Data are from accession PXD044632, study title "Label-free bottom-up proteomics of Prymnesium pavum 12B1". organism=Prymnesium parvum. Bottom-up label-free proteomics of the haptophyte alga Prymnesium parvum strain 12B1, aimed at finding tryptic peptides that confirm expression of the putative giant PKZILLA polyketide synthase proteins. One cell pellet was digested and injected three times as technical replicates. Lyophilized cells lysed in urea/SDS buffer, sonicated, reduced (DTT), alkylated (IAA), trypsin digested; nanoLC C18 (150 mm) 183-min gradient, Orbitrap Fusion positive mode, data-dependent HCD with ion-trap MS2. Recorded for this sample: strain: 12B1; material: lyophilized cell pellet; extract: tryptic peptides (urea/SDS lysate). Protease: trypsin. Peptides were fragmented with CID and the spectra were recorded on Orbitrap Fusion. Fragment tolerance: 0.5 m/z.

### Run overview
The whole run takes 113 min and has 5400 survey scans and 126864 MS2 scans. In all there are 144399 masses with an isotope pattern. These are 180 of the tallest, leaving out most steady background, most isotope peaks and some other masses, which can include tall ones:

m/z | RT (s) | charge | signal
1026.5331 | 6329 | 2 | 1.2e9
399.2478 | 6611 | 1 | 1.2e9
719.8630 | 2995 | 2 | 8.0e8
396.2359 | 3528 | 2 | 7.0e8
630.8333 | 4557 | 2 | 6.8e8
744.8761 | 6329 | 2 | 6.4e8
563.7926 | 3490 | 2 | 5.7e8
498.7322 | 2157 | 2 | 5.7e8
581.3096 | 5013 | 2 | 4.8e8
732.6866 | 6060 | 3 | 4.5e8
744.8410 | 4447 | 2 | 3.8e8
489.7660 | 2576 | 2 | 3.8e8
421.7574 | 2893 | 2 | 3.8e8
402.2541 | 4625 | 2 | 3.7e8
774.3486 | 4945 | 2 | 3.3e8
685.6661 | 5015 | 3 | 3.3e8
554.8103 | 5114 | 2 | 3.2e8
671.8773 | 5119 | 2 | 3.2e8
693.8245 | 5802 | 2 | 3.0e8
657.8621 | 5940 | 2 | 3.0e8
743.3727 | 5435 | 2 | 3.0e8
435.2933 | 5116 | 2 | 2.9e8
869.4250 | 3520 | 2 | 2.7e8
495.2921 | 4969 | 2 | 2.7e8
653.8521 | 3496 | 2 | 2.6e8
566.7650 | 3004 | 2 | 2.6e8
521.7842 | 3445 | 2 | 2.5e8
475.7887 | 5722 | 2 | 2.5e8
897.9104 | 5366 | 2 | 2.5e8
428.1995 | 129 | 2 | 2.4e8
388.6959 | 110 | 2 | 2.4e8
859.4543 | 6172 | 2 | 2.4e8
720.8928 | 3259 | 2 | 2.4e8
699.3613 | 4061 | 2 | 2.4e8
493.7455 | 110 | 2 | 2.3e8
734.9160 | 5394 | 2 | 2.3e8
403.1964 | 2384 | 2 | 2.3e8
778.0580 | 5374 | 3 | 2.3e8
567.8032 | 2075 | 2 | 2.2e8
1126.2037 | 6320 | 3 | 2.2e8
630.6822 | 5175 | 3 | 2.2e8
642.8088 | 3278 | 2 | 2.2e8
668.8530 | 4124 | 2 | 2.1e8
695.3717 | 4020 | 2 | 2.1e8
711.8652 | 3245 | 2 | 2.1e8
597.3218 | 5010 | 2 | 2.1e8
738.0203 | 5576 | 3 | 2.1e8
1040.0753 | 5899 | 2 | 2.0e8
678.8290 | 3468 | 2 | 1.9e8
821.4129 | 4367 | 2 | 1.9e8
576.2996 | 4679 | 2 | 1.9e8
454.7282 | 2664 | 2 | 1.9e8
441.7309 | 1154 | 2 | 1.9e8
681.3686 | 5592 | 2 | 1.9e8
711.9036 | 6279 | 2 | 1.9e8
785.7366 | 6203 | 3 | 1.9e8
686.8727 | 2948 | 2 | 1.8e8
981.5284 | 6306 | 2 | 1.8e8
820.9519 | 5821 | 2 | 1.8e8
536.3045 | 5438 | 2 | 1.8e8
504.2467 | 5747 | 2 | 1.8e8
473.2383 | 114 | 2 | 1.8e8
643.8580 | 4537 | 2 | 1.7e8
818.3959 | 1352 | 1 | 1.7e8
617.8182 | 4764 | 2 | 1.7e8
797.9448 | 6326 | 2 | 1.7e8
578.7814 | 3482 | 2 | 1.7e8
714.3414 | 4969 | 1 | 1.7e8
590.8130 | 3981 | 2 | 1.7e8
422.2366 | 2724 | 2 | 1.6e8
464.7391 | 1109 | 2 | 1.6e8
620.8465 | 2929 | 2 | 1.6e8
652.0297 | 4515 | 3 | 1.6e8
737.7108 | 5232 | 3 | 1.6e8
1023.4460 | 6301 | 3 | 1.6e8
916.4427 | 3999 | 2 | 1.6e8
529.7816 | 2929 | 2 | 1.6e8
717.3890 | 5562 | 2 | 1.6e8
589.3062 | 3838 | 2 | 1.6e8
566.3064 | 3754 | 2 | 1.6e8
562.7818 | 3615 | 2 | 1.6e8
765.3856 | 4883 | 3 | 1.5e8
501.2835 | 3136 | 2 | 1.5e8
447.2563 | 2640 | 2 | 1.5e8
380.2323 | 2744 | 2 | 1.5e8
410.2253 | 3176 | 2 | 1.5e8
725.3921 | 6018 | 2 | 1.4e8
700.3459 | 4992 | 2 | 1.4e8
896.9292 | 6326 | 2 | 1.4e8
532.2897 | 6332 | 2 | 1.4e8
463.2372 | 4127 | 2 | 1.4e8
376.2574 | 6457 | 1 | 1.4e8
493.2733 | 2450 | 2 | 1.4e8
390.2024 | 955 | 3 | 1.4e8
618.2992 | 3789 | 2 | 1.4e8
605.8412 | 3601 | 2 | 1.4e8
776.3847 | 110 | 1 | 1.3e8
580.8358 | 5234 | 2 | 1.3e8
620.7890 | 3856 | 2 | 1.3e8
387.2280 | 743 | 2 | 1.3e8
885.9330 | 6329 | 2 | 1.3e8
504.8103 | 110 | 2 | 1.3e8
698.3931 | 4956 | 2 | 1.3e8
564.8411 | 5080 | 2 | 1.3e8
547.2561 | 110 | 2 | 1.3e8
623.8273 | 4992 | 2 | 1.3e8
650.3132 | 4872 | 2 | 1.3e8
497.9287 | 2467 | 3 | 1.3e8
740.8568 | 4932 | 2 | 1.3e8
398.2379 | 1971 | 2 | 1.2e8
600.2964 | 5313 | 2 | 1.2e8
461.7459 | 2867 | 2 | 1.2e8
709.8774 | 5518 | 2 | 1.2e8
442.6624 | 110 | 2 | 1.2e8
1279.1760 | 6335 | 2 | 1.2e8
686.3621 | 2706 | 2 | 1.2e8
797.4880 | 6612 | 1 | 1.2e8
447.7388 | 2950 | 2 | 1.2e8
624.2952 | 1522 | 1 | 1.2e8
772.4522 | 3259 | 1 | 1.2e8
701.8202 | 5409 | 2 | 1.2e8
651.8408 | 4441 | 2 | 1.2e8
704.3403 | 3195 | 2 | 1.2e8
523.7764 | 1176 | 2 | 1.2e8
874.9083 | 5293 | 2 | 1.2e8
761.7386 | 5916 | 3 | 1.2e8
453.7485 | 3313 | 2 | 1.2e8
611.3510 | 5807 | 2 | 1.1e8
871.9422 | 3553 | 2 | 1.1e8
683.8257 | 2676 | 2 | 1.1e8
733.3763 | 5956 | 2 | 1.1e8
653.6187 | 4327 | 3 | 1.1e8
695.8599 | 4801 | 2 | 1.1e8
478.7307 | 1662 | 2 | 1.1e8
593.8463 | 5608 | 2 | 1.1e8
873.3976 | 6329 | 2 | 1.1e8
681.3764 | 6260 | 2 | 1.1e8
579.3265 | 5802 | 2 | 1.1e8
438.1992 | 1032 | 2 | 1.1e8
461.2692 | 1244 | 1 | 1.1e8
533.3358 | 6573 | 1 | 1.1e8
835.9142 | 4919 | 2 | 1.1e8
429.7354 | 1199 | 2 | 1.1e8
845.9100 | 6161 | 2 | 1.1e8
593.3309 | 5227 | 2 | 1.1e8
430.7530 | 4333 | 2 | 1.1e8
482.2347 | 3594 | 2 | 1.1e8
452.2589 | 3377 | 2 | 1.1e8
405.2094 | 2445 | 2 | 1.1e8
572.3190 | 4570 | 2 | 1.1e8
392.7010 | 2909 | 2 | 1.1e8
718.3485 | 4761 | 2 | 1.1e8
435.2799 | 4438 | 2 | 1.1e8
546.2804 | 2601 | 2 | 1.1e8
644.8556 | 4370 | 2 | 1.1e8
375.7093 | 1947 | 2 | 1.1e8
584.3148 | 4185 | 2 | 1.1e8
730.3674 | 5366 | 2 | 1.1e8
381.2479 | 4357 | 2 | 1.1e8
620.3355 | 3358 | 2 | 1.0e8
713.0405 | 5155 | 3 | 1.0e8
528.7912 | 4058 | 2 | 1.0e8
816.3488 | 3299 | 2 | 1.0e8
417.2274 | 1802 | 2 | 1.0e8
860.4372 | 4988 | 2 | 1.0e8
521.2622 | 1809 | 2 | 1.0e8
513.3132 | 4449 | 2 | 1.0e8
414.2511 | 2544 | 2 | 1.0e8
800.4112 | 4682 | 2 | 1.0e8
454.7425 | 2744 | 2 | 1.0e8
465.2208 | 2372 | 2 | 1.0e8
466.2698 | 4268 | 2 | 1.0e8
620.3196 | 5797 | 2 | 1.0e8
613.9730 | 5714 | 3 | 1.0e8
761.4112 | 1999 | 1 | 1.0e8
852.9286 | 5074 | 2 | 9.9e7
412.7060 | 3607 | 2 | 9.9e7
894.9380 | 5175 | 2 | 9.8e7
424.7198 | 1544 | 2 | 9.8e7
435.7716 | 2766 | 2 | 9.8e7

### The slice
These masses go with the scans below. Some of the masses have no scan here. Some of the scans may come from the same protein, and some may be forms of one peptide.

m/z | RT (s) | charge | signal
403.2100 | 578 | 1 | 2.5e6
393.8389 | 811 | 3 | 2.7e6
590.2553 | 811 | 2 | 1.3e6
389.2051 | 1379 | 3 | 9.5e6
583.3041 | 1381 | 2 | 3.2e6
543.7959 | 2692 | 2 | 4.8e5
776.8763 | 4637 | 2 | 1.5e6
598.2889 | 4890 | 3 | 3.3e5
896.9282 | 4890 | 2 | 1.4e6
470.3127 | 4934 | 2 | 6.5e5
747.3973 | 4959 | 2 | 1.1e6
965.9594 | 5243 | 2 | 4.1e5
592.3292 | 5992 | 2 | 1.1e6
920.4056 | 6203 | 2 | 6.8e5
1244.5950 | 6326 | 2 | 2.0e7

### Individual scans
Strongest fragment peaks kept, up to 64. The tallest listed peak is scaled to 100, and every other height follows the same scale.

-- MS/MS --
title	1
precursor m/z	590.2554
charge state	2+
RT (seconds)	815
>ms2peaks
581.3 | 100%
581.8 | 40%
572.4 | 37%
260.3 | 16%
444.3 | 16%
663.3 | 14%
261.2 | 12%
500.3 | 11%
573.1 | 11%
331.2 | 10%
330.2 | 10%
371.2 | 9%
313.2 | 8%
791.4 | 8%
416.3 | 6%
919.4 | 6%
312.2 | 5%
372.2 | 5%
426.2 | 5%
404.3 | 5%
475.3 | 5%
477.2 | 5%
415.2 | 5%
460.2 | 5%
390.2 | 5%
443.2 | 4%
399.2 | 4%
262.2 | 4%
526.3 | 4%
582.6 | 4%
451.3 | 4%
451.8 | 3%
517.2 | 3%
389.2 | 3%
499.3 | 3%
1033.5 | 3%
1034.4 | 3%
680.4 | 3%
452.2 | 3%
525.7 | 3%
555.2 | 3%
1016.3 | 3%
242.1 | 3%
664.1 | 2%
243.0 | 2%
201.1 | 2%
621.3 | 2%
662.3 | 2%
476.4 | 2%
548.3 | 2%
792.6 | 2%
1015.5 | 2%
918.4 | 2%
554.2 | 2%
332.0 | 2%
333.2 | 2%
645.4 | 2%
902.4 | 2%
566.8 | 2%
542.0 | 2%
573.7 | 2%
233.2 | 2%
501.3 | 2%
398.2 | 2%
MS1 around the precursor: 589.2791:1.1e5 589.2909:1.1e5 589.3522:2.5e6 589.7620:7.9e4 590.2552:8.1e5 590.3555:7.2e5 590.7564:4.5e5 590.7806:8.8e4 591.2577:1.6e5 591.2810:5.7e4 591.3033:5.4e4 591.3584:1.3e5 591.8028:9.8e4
Fragment ions: 399.2 (y_3+), 500.3 (y_4+), 663.3 (y_5+), 791.4 (y_6+), 919.4 (y_7+), 525.7 (y_8++), 389.2 (b_3+), 517.2 (b_4+), 680.4 (b_5+), 918.4 (b_7+), 645.4 (y_5-H2O+), 902.4 (y_7-NH3+), 371.2 (b_3-H2O+), 499.3 (b_4-H2O+), 662.3 (b_5-H2O+), 1016.3 (b_8-NH3+), 233.2 (a_2+), 581.3 (parent-H2O++), 501.3 (y_4+ iso1), 664.1 (y_5+ iso1)
Plausible peptides:
  EMQQYTHDK - very high

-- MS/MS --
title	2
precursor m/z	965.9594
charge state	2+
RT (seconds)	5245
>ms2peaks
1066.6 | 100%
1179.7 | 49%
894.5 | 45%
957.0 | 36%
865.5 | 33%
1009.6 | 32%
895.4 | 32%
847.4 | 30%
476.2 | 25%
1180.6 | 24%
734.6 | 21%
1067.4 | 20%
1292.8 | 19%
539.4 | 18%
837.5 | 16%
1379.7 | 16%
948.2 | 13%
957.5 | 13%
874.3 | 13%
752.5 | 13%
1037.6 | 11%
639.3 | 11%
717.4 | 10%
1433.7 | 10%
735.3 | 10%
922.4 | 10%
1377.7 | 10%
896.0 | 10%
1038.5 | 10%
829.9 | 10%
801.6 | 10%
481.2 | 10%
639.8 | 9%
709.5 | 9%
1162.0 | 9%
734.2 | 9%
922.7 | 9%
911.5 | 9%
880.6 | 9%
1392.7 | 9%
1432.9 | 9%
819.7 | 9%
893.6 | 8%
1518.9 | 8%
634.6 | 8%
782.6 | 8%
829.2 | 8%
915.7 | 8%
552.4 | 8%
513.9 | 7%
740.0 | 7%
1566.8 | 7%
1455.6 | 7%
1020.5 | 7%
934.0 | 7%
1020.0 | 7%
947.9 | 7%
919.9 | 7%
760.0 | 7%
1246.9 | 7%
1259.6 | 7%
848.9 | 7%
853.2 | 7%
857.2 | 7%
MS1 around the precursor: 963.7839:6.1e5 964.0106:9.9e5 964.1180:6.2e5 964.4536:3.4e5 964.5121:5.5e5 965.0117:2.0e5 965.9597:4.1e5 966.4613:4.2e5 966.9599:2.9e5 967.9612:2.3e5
Fragment ions: 476.2 (y_4+), 837.5 (y_7+), 894.5 (y_8+), 1009.6 (y_9+), 1066.6 (y_10+), 1179.7 (y_11+), 1292.8 (y_12+), 1379.7 (y_13+), 857.2 (y_16++), 481.2 (b_4+), 552.4 (b_5+), 752.5 (b_7+), 865.5 (b_8+), 1037.6 (b_10+), 1455.6 (b_14+), 847.4 (b_8-H2O+), 1020.5 (b_10-NH3+), 639.3 (b_6+ or y_5+), 957.0 (parent-H2O++), 895.4 (y_8+ iso1), 1067.4 (y_10+ iso1), 1180.6 (y_11+ iso1)
Plausible peptides:
  FAM[Oxidation]DASILGDGPTYTVTR - very high

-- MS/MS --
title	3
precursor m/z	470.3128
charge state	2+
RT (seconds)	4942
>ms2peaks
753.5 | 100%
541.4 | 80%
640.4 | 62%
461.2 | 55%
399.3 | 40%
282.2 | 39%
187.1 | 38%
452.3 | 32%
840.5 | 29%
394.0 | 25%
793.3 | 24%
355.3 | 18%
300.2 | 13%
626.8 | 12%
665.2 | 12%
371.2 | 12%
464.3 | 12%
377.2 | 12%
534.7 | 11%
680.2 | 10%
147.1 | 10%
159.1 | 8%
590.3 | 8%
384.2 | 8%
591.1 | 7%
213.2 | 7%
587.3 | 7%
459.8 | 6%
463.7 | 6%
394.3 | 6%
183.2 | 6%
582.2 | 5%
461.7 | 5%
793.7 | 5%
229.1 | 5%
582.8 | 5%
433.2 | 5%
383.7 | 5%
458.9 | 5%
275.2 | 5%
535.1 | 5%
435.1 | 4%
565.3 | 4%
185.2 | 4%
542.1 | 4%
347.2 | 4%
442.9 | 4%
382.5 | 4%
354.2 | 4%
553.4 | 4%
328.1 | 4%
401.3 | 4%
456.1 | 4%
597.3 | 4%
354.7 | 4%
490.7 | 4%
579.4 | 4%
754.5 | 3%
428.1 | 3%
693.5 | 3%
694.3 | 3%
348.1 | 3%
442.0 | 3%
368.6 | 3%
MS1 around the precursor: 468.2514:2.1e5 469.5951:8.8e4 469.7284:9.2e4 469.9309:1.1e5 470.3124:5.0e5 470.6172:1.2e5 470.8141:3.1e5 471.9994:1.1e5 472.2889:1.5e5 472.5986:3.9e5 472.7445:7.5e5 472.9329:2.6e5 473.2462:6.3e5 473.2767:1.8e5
Fragment ions: 147.1 (y_1+), 541.4 (y_5+), 640.4 (y_6+), 753.5 (y_7+), 377.2 (y_7++), 840.5 (y_8+), 187.1 (b_2+), 300.2 (b_3+), 399.3 (b_4+), 282.2 (b_3-H2O+), 159.1 (a_2+), 371.2 (a_4+), 461.2 (parent-H2O++), 754.5 (y_7+ iso1)
Plausible peptides:
  VSIVPILAK - very high

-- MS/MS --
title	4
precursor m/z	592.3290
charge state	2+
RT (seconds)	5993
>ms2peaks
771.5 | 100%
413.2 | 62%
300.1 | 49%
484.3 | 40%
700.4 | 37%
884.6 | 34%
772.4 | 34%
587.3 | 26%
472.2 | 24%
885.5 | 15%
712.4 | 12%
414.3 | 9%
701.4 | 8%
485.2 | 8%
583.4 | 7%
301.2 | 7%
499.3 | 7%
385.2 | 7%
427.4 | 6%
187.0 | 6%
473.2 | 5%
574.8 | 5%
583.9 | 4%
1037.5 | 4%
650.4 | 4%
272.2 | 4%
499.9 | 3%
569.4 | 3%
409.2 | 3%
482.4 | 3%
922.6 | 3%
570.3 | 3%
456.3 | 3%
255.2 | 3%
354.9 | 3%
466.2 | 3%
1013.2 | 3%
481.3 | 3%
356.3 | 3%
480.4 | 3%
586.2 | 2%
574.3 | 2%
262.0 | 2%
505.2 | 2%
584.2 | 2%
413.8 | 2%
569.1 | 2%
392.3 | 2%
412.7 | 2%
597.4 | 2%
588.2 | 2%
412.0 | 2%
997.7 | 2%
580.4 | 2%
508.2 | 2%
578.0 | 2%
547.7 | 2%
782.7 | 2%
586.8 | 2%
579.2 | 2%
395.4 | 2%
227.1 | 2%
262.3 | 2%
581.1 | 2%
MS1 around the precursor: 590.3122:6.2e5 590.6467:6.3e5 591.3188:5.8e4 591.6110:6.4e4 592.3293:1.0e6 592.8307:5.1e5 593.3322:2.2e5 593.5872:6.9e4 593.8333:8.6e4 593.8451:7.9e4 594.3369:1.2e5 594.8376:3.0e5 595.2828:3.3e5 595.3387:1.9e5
Fragment ions: 262.0 (y_2+), 472.2 (y_4+), 587.3 (y_5+), 700.4 (y_6+), 771.5 (y_7+), 884.6 (y_8+), 499.3 (y_9++), 187.0 (b_2+), 300.1 (b_3+), 413.2 (b_4+), 484.3 (b_5+), 597.4 (b_6+), 712.4 (b_7+), 922.6 (b_9+), 1037.5 (b_10+), 466.2 (b_5-H2O+), 272.2 (a_3+), 385.2 (a_4+), 456.3 (a_5+), 583.4 (parent-H2O++), 473.2 (y_4+ iso1), 485.2 (b_5+ iso1), 588.2 (y_5+ iso1), 701.4 (y_6+ iso1), 772.4 (y_7+ iso1), 885.5 (y_8+ iso1)
Plausible peptides:
  DALIALDPLDK - very high

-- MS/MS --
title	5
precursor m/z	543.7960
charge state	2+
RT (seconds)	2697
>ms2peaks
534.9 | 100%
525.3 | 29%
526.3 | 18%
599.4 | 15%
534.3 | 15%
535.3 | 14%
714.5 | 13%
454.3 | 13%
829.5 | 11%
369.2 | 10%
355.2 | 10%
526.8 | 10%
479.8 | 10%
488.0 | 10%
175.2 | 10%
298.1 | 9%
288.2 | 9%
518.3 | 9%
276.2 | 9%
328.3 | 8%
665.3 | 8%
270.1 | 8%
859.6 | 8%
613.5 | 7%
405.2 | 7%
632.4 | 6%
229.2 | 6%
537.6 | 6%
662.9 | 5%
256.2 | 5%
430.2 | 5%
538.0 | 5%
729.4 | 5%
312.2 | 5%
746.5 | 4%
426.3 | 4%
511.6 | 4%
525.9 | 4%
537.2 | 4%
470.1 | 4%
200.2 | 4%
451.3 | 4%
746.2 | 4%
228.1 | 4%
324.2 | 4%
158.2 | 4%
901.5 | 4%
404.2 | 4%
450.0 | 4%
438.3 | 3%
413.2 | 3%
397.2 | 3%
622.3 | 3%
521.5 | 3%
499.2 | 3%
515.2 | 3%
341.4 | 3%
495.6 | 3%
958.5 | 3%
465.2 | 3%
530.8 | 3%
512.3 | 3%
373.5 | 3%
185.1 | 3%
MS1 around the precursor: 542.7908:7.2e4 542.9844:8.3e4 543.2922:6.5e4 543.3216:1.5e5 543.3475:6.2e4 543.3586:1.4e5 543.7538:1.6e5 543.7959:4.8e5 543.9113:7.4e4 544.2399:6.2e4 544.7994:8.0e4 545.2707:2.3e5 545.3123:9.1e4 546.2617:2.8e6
Fragment ions: 175.2 (y_1+), 276.2 (y_2+), 405.2 (y_3+), 518.3 (y_4+), 632.4 (y_5+), 746.5 (y_6+), 859.6 (y_7+), 430.2 (y_7++), 958.5 (y_8+), 479.8 (y_8++), 228.1 (b_2+), 341.4 (b_3+), 158.2 (y_1-NH3+), 729.4 (y_6-NH3+), 324.2 (b_3-NH3+), 438.3 (b_4-NH3+), 665.3 (b_6-NH3+), 200.2 (a_2+), 534.9 (parent-H2O++)
Plausible peptides:
  QVLNNLETR - very high

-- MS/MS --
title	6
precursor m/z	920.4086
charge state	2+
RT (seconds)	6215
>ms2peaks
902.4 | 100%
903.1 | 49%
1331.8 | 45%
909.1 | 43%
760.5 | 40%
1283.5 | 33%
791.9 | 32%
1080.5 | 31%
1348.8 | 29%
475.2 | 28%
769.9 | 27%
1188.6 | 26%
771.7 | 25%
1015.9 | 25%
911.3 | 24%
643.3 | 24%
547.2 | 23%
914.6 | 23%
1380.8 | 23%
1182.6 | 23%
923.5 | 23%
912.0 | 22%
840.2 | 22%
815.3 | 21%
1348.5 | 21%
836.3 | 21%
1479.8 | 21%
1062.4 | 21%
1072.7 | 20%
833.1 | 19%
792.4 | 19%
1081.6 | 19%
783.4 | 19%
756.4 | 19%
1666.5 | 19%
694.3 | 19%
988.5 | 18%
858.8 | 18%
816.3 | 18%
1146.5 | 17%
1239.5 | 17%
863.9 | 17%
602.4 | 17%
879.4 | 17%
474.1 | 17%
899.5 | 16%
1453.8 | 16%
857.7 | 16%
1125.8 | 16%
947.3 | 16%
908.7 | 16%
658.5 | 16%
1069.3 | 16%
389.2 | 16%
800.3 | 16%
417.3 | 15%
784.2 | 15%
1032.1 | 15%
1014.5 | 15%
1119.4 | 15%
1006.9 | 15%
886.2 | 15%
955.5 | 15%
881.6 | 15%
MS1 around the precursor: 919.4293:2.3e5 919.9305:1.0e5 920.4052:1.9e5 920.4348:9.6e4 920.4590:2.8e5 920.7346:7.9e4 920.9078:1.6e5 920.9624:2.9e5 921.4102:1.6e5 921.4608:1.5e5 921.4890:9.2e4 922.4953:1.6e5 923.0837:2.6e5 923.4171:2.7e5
Fragment ions: 602.4 (y_6+), 760.5 (y_8+), 923.5 (y_9+), 1182.6 (y_12+), 1283.5 (y_13+), 1080.5 (b_9+), 1479.8 (b_14+), 899.5 (b_8-H2O+), 1062.4 (b_9-H2O+), 1119.4 (b_10-H2O+), 911.3 (parent-H2O++), 1081.6 (b_9+ iso1)
Plausible peptides:
  FFFDTGDSYGTGALEGR - very high

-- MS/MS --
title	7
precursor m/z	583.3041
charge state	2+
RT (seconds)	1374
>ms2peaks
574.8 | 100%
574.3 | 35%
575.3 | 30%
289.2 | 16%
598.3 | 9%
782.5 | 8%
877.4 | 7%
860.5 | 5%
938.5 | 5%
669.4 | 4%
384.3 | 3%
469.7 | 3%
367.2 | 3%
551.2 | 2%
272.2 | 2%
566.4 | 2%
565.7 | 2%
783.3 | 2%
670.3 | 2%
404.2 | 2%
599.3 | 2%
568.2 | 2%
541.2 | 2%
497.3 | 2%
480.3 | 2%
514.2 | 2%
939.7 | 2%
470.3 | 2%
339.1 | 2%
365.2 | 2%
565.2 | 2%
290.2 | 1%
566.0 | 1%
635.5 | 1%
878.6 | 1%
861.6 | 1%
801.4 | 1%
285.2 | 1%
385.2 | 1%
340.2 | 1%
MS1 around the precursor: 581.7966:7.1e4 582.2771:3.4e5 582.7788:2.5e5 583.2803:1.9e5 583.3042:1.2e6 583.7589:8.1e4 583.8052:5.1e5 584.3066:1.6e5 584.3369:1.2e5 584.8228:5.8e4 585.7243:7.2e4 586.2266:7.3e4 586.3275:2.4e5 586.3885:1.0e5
Fragment ions: 289.2 (y_2+), 404.2 (y_3+), 598.3 (y_5+), 669.4 (y_6+), 782.5 (y_7+), 938.5 (y_9+), 469.7 (y_9++), 384.3 (b_4+), 497.3 (b_5+), 877.4 (b_9+), 272.2 (y_2-NH3+), 367.2 (b_4-NH3+), 551.2 (b_6-NH3+), 860.5 (b_9-NH3+), 574.3 (parent-H2O++), 385.2 (b_4+ iso1), 599.3 (y_5+ iso1), 670.3 (y_6+ iso1), 783.3 (y_7+ iso1), 861.6 (b_9-NH3+ iso1), 878.6 (b_9+ iso1), 939.7 (y_9+ iso1)
Plausible peptides:
  QVGVLAGHDNR - very high

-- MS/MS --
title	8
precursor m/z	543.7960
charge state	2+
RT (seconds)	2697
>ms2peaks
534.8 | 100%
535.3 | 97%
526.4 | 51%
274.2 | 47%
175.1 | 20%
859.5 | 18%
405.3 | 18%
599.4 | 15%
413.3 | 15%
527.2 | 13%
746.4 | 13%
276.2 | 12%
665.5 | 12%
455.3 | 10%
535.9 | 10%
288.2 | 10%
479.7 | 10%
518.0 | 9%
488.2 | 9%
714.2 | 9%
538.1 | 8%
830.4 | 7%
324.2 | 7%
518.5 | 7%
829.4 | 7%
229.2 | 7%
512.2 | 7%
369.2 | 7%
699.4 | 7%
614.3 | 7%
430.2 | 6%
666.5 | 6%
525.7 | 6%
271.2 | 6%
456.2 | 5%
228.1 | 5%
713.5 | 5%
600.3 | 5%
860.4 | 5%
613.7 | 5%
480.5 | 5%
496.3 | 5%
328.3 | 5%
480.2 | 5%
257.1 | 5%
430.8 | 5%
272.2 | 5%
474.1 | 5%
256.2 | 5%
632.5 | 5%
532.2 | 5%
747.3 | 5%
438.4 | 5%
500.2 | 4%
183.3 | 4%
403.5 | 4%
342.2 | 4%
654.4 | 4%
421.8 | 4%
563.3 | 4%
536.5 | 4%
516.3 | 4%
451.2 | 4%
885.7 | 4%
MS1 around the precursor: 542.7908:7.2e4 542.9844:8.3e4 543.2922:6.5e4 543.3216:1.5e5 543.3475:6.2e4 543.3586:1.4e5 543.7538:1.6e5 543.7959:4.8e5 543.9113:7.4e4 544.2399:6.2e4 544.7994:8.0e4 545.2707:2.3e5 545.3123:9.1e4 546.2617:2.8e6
The same precursor as scan 5 and at about the same time. Shared peaks include that scan's b_2+, y_1+, y_2+, y_3+, y_6+, y_7+, y_7++ and y_8++.
Fragment ions: 175.1 (y_1+), 276.2 (y_2+), 405.3 (y_3+), 746.4 (y_6+), 859.5 (y_7+), 430.2 (y_7++), 479.7 (y_8++), 228.1 (b_2+), 455.3 (b_4+), 500.2 (y_4-H2O+), 614.3 (y_5-H2O+), 324.2 (b_3-NH3+), 438.4 (b_4-NH3+), 665.5 (b_6-NH3+), 534.8 (parent-H2O++), 666.5 (b_6-NH3+ iso1), 747.3 (y_6+ iso1), 860.4 (y_7+ iso1)
Plausible peptides:
  QVLNNLETR - very high

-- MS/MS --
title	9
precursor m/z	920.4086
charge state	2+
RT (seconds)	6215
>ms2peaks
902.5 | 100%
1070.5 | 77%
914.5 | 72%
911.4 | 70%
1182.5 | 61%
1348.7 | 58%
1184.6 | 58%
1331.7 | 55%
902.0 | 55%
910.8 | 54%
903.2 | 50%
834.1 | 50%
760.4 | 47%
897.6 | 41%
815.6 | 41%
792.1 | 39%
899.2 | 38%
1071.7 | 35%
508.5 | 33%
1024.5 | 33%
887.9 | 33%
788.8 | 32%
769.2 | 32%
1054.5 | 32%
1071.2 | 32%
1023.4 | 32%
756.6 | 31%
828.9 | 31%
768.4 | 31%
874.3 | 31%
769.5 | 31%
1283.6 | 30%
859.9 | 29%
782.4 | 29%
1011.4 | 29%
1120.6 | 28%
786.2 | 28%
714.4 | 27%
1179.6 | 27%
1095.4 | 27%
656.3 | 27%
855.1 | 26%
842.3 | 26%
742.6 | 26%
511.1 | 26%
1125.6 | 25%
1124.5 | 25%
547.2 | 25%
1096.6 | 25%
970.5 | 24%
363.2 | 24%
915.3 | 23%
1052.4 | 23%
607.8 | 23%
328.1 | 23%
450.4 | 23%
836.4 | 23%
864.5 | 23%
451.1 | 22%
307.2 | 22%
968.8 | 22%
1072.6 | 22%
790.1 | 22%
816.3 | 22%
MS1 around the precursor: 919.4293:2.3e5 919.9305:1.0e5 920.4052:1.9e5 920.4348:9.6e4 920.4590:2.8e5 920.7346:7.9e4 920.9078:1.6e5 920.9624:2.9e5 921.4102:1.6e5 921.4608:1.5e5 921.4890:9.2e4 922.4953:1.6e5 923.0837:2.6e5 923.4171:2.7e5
The same precursor as scan 6 and at about the same time. The peaks in common include that scan's y_8+, y_12+ and y_13+.
Fragment ions: 760.4 (y_8+), 1125.6 (y_11+), 1182.5 (y_12+), 1283.6 (y_13+), 911.4 (parent-H2O++)
Plausible peptides:
  FFFDTGDSYGTGALEGR - high

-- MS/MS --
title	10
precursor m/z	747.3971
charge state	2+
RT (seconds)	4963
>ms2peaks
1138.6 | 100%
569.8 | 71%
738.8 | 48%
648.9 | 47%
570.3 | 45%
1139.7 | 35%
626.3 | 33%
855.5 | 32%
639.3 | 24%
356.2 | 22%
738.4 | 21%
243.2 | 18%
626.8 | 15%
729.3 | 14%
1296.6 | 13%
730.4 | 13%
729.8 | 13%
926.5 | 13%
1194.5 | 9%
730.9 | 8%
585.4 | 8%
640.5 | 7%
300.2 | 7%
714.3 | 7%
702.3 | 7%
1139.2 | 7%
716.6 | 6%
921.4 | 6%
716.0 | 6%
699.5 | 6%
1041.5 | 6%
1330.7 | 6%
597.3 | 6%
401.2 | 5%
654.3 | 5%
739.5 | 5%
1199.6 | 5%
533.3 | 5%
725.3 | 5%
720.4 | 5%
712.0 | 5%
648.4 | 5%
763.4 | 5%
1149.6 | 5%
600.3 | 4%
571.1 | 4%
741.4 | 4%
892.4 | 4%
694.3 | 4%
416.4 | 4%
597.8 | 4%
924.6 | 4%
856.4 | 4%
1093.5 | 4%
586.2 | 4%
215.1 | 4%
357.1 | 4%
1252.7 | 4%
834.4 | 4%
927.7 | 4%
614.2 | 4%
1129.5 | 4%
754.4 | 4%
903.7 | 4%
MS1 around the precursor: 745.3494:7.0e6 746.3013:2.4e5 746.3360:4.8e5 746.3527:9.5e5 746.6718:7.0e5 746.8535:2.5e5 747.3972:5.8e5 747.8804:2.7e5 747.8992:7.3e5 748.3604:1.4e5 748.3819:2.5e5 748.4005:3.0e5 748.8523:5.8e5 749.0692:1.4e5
Fragment ions: 416.4 (y_4+), 855.5 (y_8+), 926.5 (y_9+), 1041.5 (y_10+), 1138.6 (y_11+), 569.8 (y_11++), 626.3 (y_12++), 243.2 (b_2+), 356.2 (b_3+), 639.3 (b_6+), 1149.6 (b_11+), 741.4 (y_7-NH3+), 215.1 (a_2+), 738.8 (parent-H2O++), 357.1 (b_3+ iso1), 640.5 (b_6+ iso1), 856.4 (y_8+ iso1), 927.7 (y_9+ iso1)
Plausible peptides:
  IEIPDAPDQVAAVR - very high

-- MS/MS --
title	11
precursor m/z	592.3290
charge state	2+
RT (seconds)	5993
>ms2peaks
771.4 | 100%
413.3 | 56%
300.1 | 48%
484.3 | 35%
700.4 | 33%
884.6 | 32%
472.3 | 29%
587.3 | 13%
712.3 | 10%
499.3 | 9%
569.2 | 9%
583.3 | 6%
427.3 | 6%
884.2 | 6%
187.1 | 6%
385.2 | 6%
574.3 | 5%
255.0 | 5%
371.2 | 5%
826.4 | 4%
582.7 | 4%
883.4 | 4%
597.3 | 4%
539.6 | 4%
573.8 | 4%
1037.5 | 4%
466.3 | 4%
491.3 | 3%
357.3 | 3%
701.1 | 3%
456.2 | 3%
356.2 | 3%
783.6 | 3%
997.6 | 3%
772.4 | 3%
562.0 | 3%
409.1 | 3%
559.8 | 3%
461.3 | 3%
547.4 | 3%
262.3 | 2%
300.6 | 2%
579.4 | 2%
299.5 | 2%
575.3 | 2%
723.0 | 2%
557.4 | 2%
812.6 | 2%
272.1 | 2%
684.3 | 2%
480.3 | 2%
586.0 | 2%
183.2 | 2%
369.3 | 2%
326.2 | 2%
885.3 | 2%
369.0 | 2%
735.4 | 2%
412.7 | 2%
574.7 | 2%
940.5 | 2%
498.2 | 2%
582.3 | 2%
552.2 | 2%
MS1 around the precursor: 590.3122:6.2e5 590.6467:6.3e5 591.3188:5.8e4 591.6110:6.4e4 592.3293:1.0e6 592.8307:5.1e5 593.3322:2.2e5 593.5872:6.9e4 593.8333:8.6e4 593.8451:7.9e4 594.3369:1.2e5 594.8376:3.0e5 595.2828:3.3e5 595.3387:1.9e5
Same precursor as scan 4 and at about the same time. Recurring here: that scan's b_10+, y_2+, y_4+, y_5+, y_6+, y_7+, y_8+ and y_9++.
Fragment ions: 262.3 (y_2+), 472.3 (y_4+), 587.3 (y_5+), 700.4 (y_6+), 771.4 (y_7+), 884.6 (y_8+), 997.6 (y_9+), 499.3 (y_9++), 187.1 (b_2+), 300.1 (b_3+), 413.3 (b_4+), 484.3 (b_5+), 597.3 (b_6+), 712.3 (b_7+), 1037.5 (b_10+), 357.3 (y_3-H2O+), 569.2 (y_5-H2O+), 466.3 (b_5-H2O+), 579.4 (b_6-H2O+), 385.2 (a_4+), 772.4 (y_7+ iso1)
Plausible peptides:
  DALIALDPLDK - very high

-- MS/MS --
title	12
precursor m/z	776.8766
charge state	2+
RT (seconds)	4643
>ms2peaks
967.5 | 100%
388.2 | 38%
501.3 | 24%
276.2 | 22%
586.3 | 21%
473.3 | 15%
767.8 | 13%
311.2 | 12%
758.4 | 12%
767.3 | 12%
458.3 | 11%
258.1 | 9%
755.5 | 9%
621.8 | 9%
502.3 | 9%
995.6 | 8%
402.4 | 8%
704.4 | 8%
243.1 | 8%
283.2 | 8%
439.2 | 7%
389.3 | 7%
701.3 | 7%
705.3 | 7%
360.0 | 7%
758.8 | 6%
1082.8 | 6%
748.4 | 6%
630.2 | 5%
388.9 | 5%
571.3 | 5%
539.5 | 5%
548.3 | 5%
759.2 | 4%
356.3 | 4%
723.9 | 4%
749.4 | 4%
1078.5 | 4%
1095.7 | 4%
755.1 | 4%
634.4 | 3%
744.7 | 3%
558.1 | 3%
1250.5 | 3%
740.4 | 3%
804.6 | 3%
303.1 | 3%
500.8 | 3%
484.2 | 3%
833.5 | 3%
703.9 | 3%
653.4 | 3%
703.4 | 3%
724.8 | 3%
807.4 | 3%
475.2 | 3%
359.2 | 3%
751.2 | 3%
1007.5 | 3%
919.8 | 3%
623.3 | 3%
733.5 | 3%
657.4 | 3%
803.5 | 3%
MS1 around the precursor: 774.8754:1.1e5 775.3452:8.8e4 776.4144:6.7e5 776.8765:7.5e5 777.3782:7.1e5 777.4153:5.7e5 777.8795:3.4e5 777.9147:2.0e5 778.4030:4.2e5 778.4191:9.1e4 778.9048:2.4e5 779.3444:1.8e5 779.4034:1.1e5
Fragment ions: 303.1 (y_2+), 402.4 (y_3+), 473.3 (y_4+), 755.5 (y_7+), 967.5 (y_9+), 1095.7 (y_10+), 621.8 (y_11++), 703.4 (y_12++), 311.2 (b_2+), 458.3 (b_3+), 586.3 (b_4+), 1078.5 (y_10-NH3+), 283.2 (a_2+), 767.8 (parent-H2O++)
Plausible peptides:
  FYFQPDGPQAVQR - very high

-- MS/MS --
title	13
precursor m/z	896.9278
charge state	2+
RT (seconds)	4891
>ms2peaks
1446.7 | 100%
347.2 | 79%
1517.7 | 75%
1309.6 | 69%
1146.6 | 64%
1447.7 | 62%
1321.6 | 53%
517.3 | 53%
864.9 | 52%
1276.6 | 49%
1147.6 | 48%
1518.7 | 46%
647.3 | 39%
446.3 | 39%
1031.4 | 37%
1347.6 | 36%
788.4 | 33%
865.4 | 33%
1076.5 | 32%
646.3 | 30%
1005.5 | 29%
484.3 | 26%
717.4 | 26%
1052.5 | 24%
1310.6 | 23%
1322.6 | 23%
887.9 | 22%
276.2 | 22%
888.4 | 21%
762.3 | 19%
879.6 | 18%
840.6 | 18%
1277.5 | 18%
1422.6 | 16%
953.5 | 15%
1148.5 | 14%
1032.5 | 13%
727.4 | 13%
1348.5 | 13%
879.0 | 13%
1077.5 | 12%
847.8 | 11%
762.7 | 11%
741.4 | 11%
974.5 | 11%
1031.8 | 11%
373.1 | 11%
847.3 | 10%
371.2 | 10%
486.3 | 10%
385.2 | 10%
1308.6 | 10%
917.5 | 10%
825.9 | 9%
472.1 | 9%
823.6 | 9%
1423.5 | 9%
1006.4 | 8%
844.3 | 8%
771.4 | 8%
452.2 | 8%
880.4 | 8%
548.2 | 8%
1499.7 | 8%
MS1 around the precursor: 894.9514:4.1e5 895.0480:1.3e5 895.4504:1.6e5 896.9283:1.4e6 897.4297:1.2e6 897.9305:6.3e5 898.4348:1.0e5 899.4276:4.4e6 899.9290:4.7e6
Fragment ions: 276.2 (y_2+), 347.2 (y_3+), 446.3 (y_4+), 517.3 (y_5+), 646.3 (y_6+), 717.4 (y_7+), 788.4 (y_8+), 917.5 (y_9+), 974.5 (y_10+), 1031.4 (y_11+), 1146.6 (y_12+), 1309.6 (y_13+), 1422.6 (y_14+), 825.9 (y_16++), 371.2 (b_4+), 484.3 (b_5+), 647.3 (b_6+), 762.3 (b_7+), 1005.5 (b_10+), 1076.5 (b_11+), 1276.6 (b_13+), 1347.6 (b_14+), 1446.7 (b_15+), 1517.7 (b_16+), 823.6 (b_17++), 771.4 (y_8-NH3+), 1499.7 (b_16-H2O+), 887.9 (parent-H2O++), 1006.4 (b_10+ iso1), 1077.5 (b_11+ iso1), 1277.5 (b_13+ iso1), 1310.6 (y_13+ iso1), 1348.5 (b_14+ iso1), 1423.5 (y_14+ iso1), 1447.7 (b_15+ iso1), 1518.7 (b_16+ iso1)
Plausible peptides:
  AAVELYDGGEAAEAVAKE - very high

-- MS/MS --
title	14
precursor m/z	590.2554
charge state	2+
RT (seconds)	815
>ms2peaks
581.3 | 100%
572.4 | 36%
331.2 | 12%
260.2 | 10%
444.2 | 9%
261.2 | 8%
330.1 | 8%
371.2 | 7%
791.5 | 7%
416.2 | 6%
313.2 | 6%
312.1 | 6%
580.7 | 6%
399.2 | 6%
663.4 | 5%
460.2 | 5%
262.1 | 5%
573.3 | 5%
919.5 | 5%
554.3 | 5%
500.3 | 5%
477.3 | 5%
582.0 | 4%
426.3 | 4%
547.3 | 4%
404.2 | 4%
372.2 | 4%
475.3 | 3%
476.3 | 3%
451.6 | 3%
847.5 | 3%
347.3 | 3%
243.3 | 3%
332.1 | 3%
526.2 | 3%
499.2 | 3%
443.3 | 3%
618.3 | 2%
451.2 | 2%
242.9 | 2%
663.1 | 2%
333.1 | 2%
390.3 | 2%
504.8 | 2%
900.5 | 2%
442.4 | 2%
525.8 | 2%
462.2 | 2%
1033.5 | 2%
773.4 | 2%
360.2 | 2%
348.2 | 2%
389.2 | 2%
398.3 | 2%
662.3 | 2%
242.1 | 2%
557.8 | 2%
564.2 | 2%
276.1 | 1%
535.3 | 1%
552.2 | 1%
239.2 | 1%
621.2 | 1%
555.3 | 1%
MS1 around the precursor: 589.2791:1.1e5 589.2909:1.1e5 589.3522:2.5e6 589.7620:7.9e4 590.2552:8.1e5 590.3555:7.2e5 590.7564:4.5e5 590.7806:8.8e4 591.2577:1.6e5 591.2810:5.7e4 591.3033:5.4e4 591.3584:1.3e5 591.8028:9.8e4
The same precursor as scan 1 and at about the same time. Shared peaks include scan 1's b_3+, y_3+, y_6+, y_7+ and y_8++.
Fragment ions: 262.1 (y_2+), 399.2 (y_3+), 791.5 (y_6+), 919.5 (y_7+), 525.8 (y_8++), 389.2 (b_3+), 371.2 (b_3-H2O+), 499.2 (b_4-H2O+), 662.3 (b_5-H2O+), 900.5 (b_7-H2O+), 581.3 (parent-H2O++)
Plausible peptides:
  EMQQYTHDK - very high

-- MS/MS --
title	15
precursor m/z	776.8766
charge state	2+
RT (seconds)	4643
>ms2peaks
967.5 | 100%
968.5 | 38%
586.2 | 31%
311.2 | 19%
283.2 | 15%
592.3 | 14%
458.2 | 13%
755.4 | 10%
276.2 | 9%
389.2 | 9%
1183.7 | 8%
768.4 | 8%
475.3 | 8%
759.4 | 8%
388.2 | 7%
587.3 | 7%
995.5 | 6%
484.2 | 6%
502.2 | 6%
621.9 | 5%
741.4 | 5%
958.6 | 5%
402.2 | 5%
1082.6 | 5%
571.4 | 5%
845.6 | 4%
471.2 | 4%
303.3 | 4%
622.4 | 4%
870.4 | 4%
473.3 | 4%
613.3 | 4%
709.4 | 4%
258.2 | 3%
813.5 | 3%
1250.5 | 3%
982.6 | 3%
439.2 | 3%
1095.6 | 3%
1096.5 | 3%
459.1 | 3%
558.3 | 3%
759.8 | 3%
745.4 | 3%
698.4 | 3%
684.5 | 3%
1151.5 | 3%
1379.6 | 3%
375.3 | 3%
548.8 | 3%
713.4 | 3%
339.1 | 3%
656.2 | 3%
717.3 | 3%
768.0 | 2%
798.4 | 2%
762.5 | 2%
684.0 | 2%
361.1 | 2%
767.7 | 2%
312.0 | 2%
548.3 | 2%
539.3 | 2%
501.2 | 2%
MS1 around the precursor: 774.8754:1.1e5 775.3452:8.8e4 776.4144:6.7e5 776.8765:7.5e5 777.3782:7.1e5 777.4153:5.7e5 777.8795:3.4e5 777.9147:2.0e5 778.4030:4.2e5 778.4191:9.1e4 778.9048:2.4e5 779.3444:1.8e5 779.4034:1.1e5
The same precursor as scan 12 and at about the same time. Recurring here: scan 12's b_3+, b_4+, y_3+, y_4+, y_7+, y_9+, y_10+ and y_11++.
Fragment ions: 402.2 (y_3+), 473.3 (y_4+), 698.4 (y_6+), 755.4 (y_7+), 870.4 (y_8+), 967.5 (y_9+), 484.2 (y_9++), 1095.6 (y_10+), 548.3 (y_10++), 621.9 (y_11++), 311.2 (b_2+), 458.2 (b_3+), 586.2 (b_4+), 798.4 (b_6+), 1151.5 (b_10+), 1250.5 (b_11+), 475.3 (y_9-H2O++), 283.2 (a_2+), 558.3 (a_4+), 768.0 (parent-H2O++), 459.1 (b_3+ iso1), 587.3 (b_4+ iso1), 968.5 (y_9+ iso1)
Plausible peptides:
  FYFQPDGPQAVQR - very high

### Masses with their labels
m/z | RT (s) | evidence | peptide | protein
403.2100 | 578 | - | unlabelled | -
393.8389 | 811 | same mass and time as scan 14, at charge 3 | EMQQYTHDK | Guanine nucleotide-binding protein subunit beta (A0AB34J882)
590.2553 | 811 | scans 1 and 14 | EMQQYTHDK | Guanine nucleotide-binding protein subunit beta (A0AB34J882)
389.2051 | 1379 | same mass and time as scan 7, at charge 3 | QVGVLAGHDNR | Guanine nucleotide-binding protein subunit beta (A0AB34J882)
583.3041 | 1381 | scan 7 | QVGVLAGHDNR | Guanine nucleotide-binding protein subunit beta (A0AB34J882)
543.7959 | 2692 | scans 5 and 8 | QVLNNLETR | Septin-type G domain-containing protein (A0AB34JL57)
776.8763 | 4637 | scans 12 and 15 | FYFQPDGPQAVQR | FAD-binding PCMH-type domain-containing protein (A0AB34ITA4)
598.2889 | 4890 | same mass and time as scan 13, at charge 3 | AAVELYDGGEAAEAVAKE | Uncharacterized protein (A0AB34IZB9)
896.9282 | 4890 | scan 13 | AAVELYDGGEAAEAVAKE | Uncharacterized protein (A0AB34IZB9)
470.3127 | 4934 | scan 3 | VSIVPILAK | Septin-type G domain-containing protein (A0AB34JL57)
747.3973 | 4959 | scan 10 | IEIPDAPDQVAAVR | FAD-binding PCMH-type domain-containing protein (A0AB34ITA4)
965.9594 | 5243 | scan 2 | FAM[Oxidation]DASILGDGPTYTVTR | Uncharacterized protein (A0AB34IZB9)
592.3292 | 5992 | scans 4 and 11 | DALIALDPLDK | FAD-binding PCMH-type domain-containing protein (A0AB34ITA4)
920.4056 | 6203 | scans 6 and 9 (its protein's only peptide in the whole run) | FFFDTGDSYGTGALEGR | NADP-dependent oxidoreductase domain-containing protein (A0AB34JH31) (rests on one peptide)
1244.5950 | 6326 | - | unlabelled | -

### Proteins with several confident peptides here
- Scans 1, 7 and 14: 2 peptides of Guanine nucleotide-binding protein subunit beta (AB1Y20_002127, A0AB34J882). These scans cover residues 256-264 and 300-310 of its 336 residues.
- Scans 2 and 13: 2 peptides of Uncharacterized protein (AB1Y20_004627, A0AB34IZB9). These scans cover residues 122-139 and 209-226 of its 226 residues.
- Scans 3, 5 and 8: 2 peptides of Septin-type G domain-containing protein (AB1Y20_017398, A0AB34JL57). These scans cover residues 49-57 and 199-207 of its 408 residues.
- Scans 4, 10, 11, 12 and 15: 3 peptides of FAD-binding PCMH-type domain-containing protein (AB1Y20_008500, A0AB34ITA4). These scans cover residues 56-68, 312-322 and 472-485 of its 530 residues.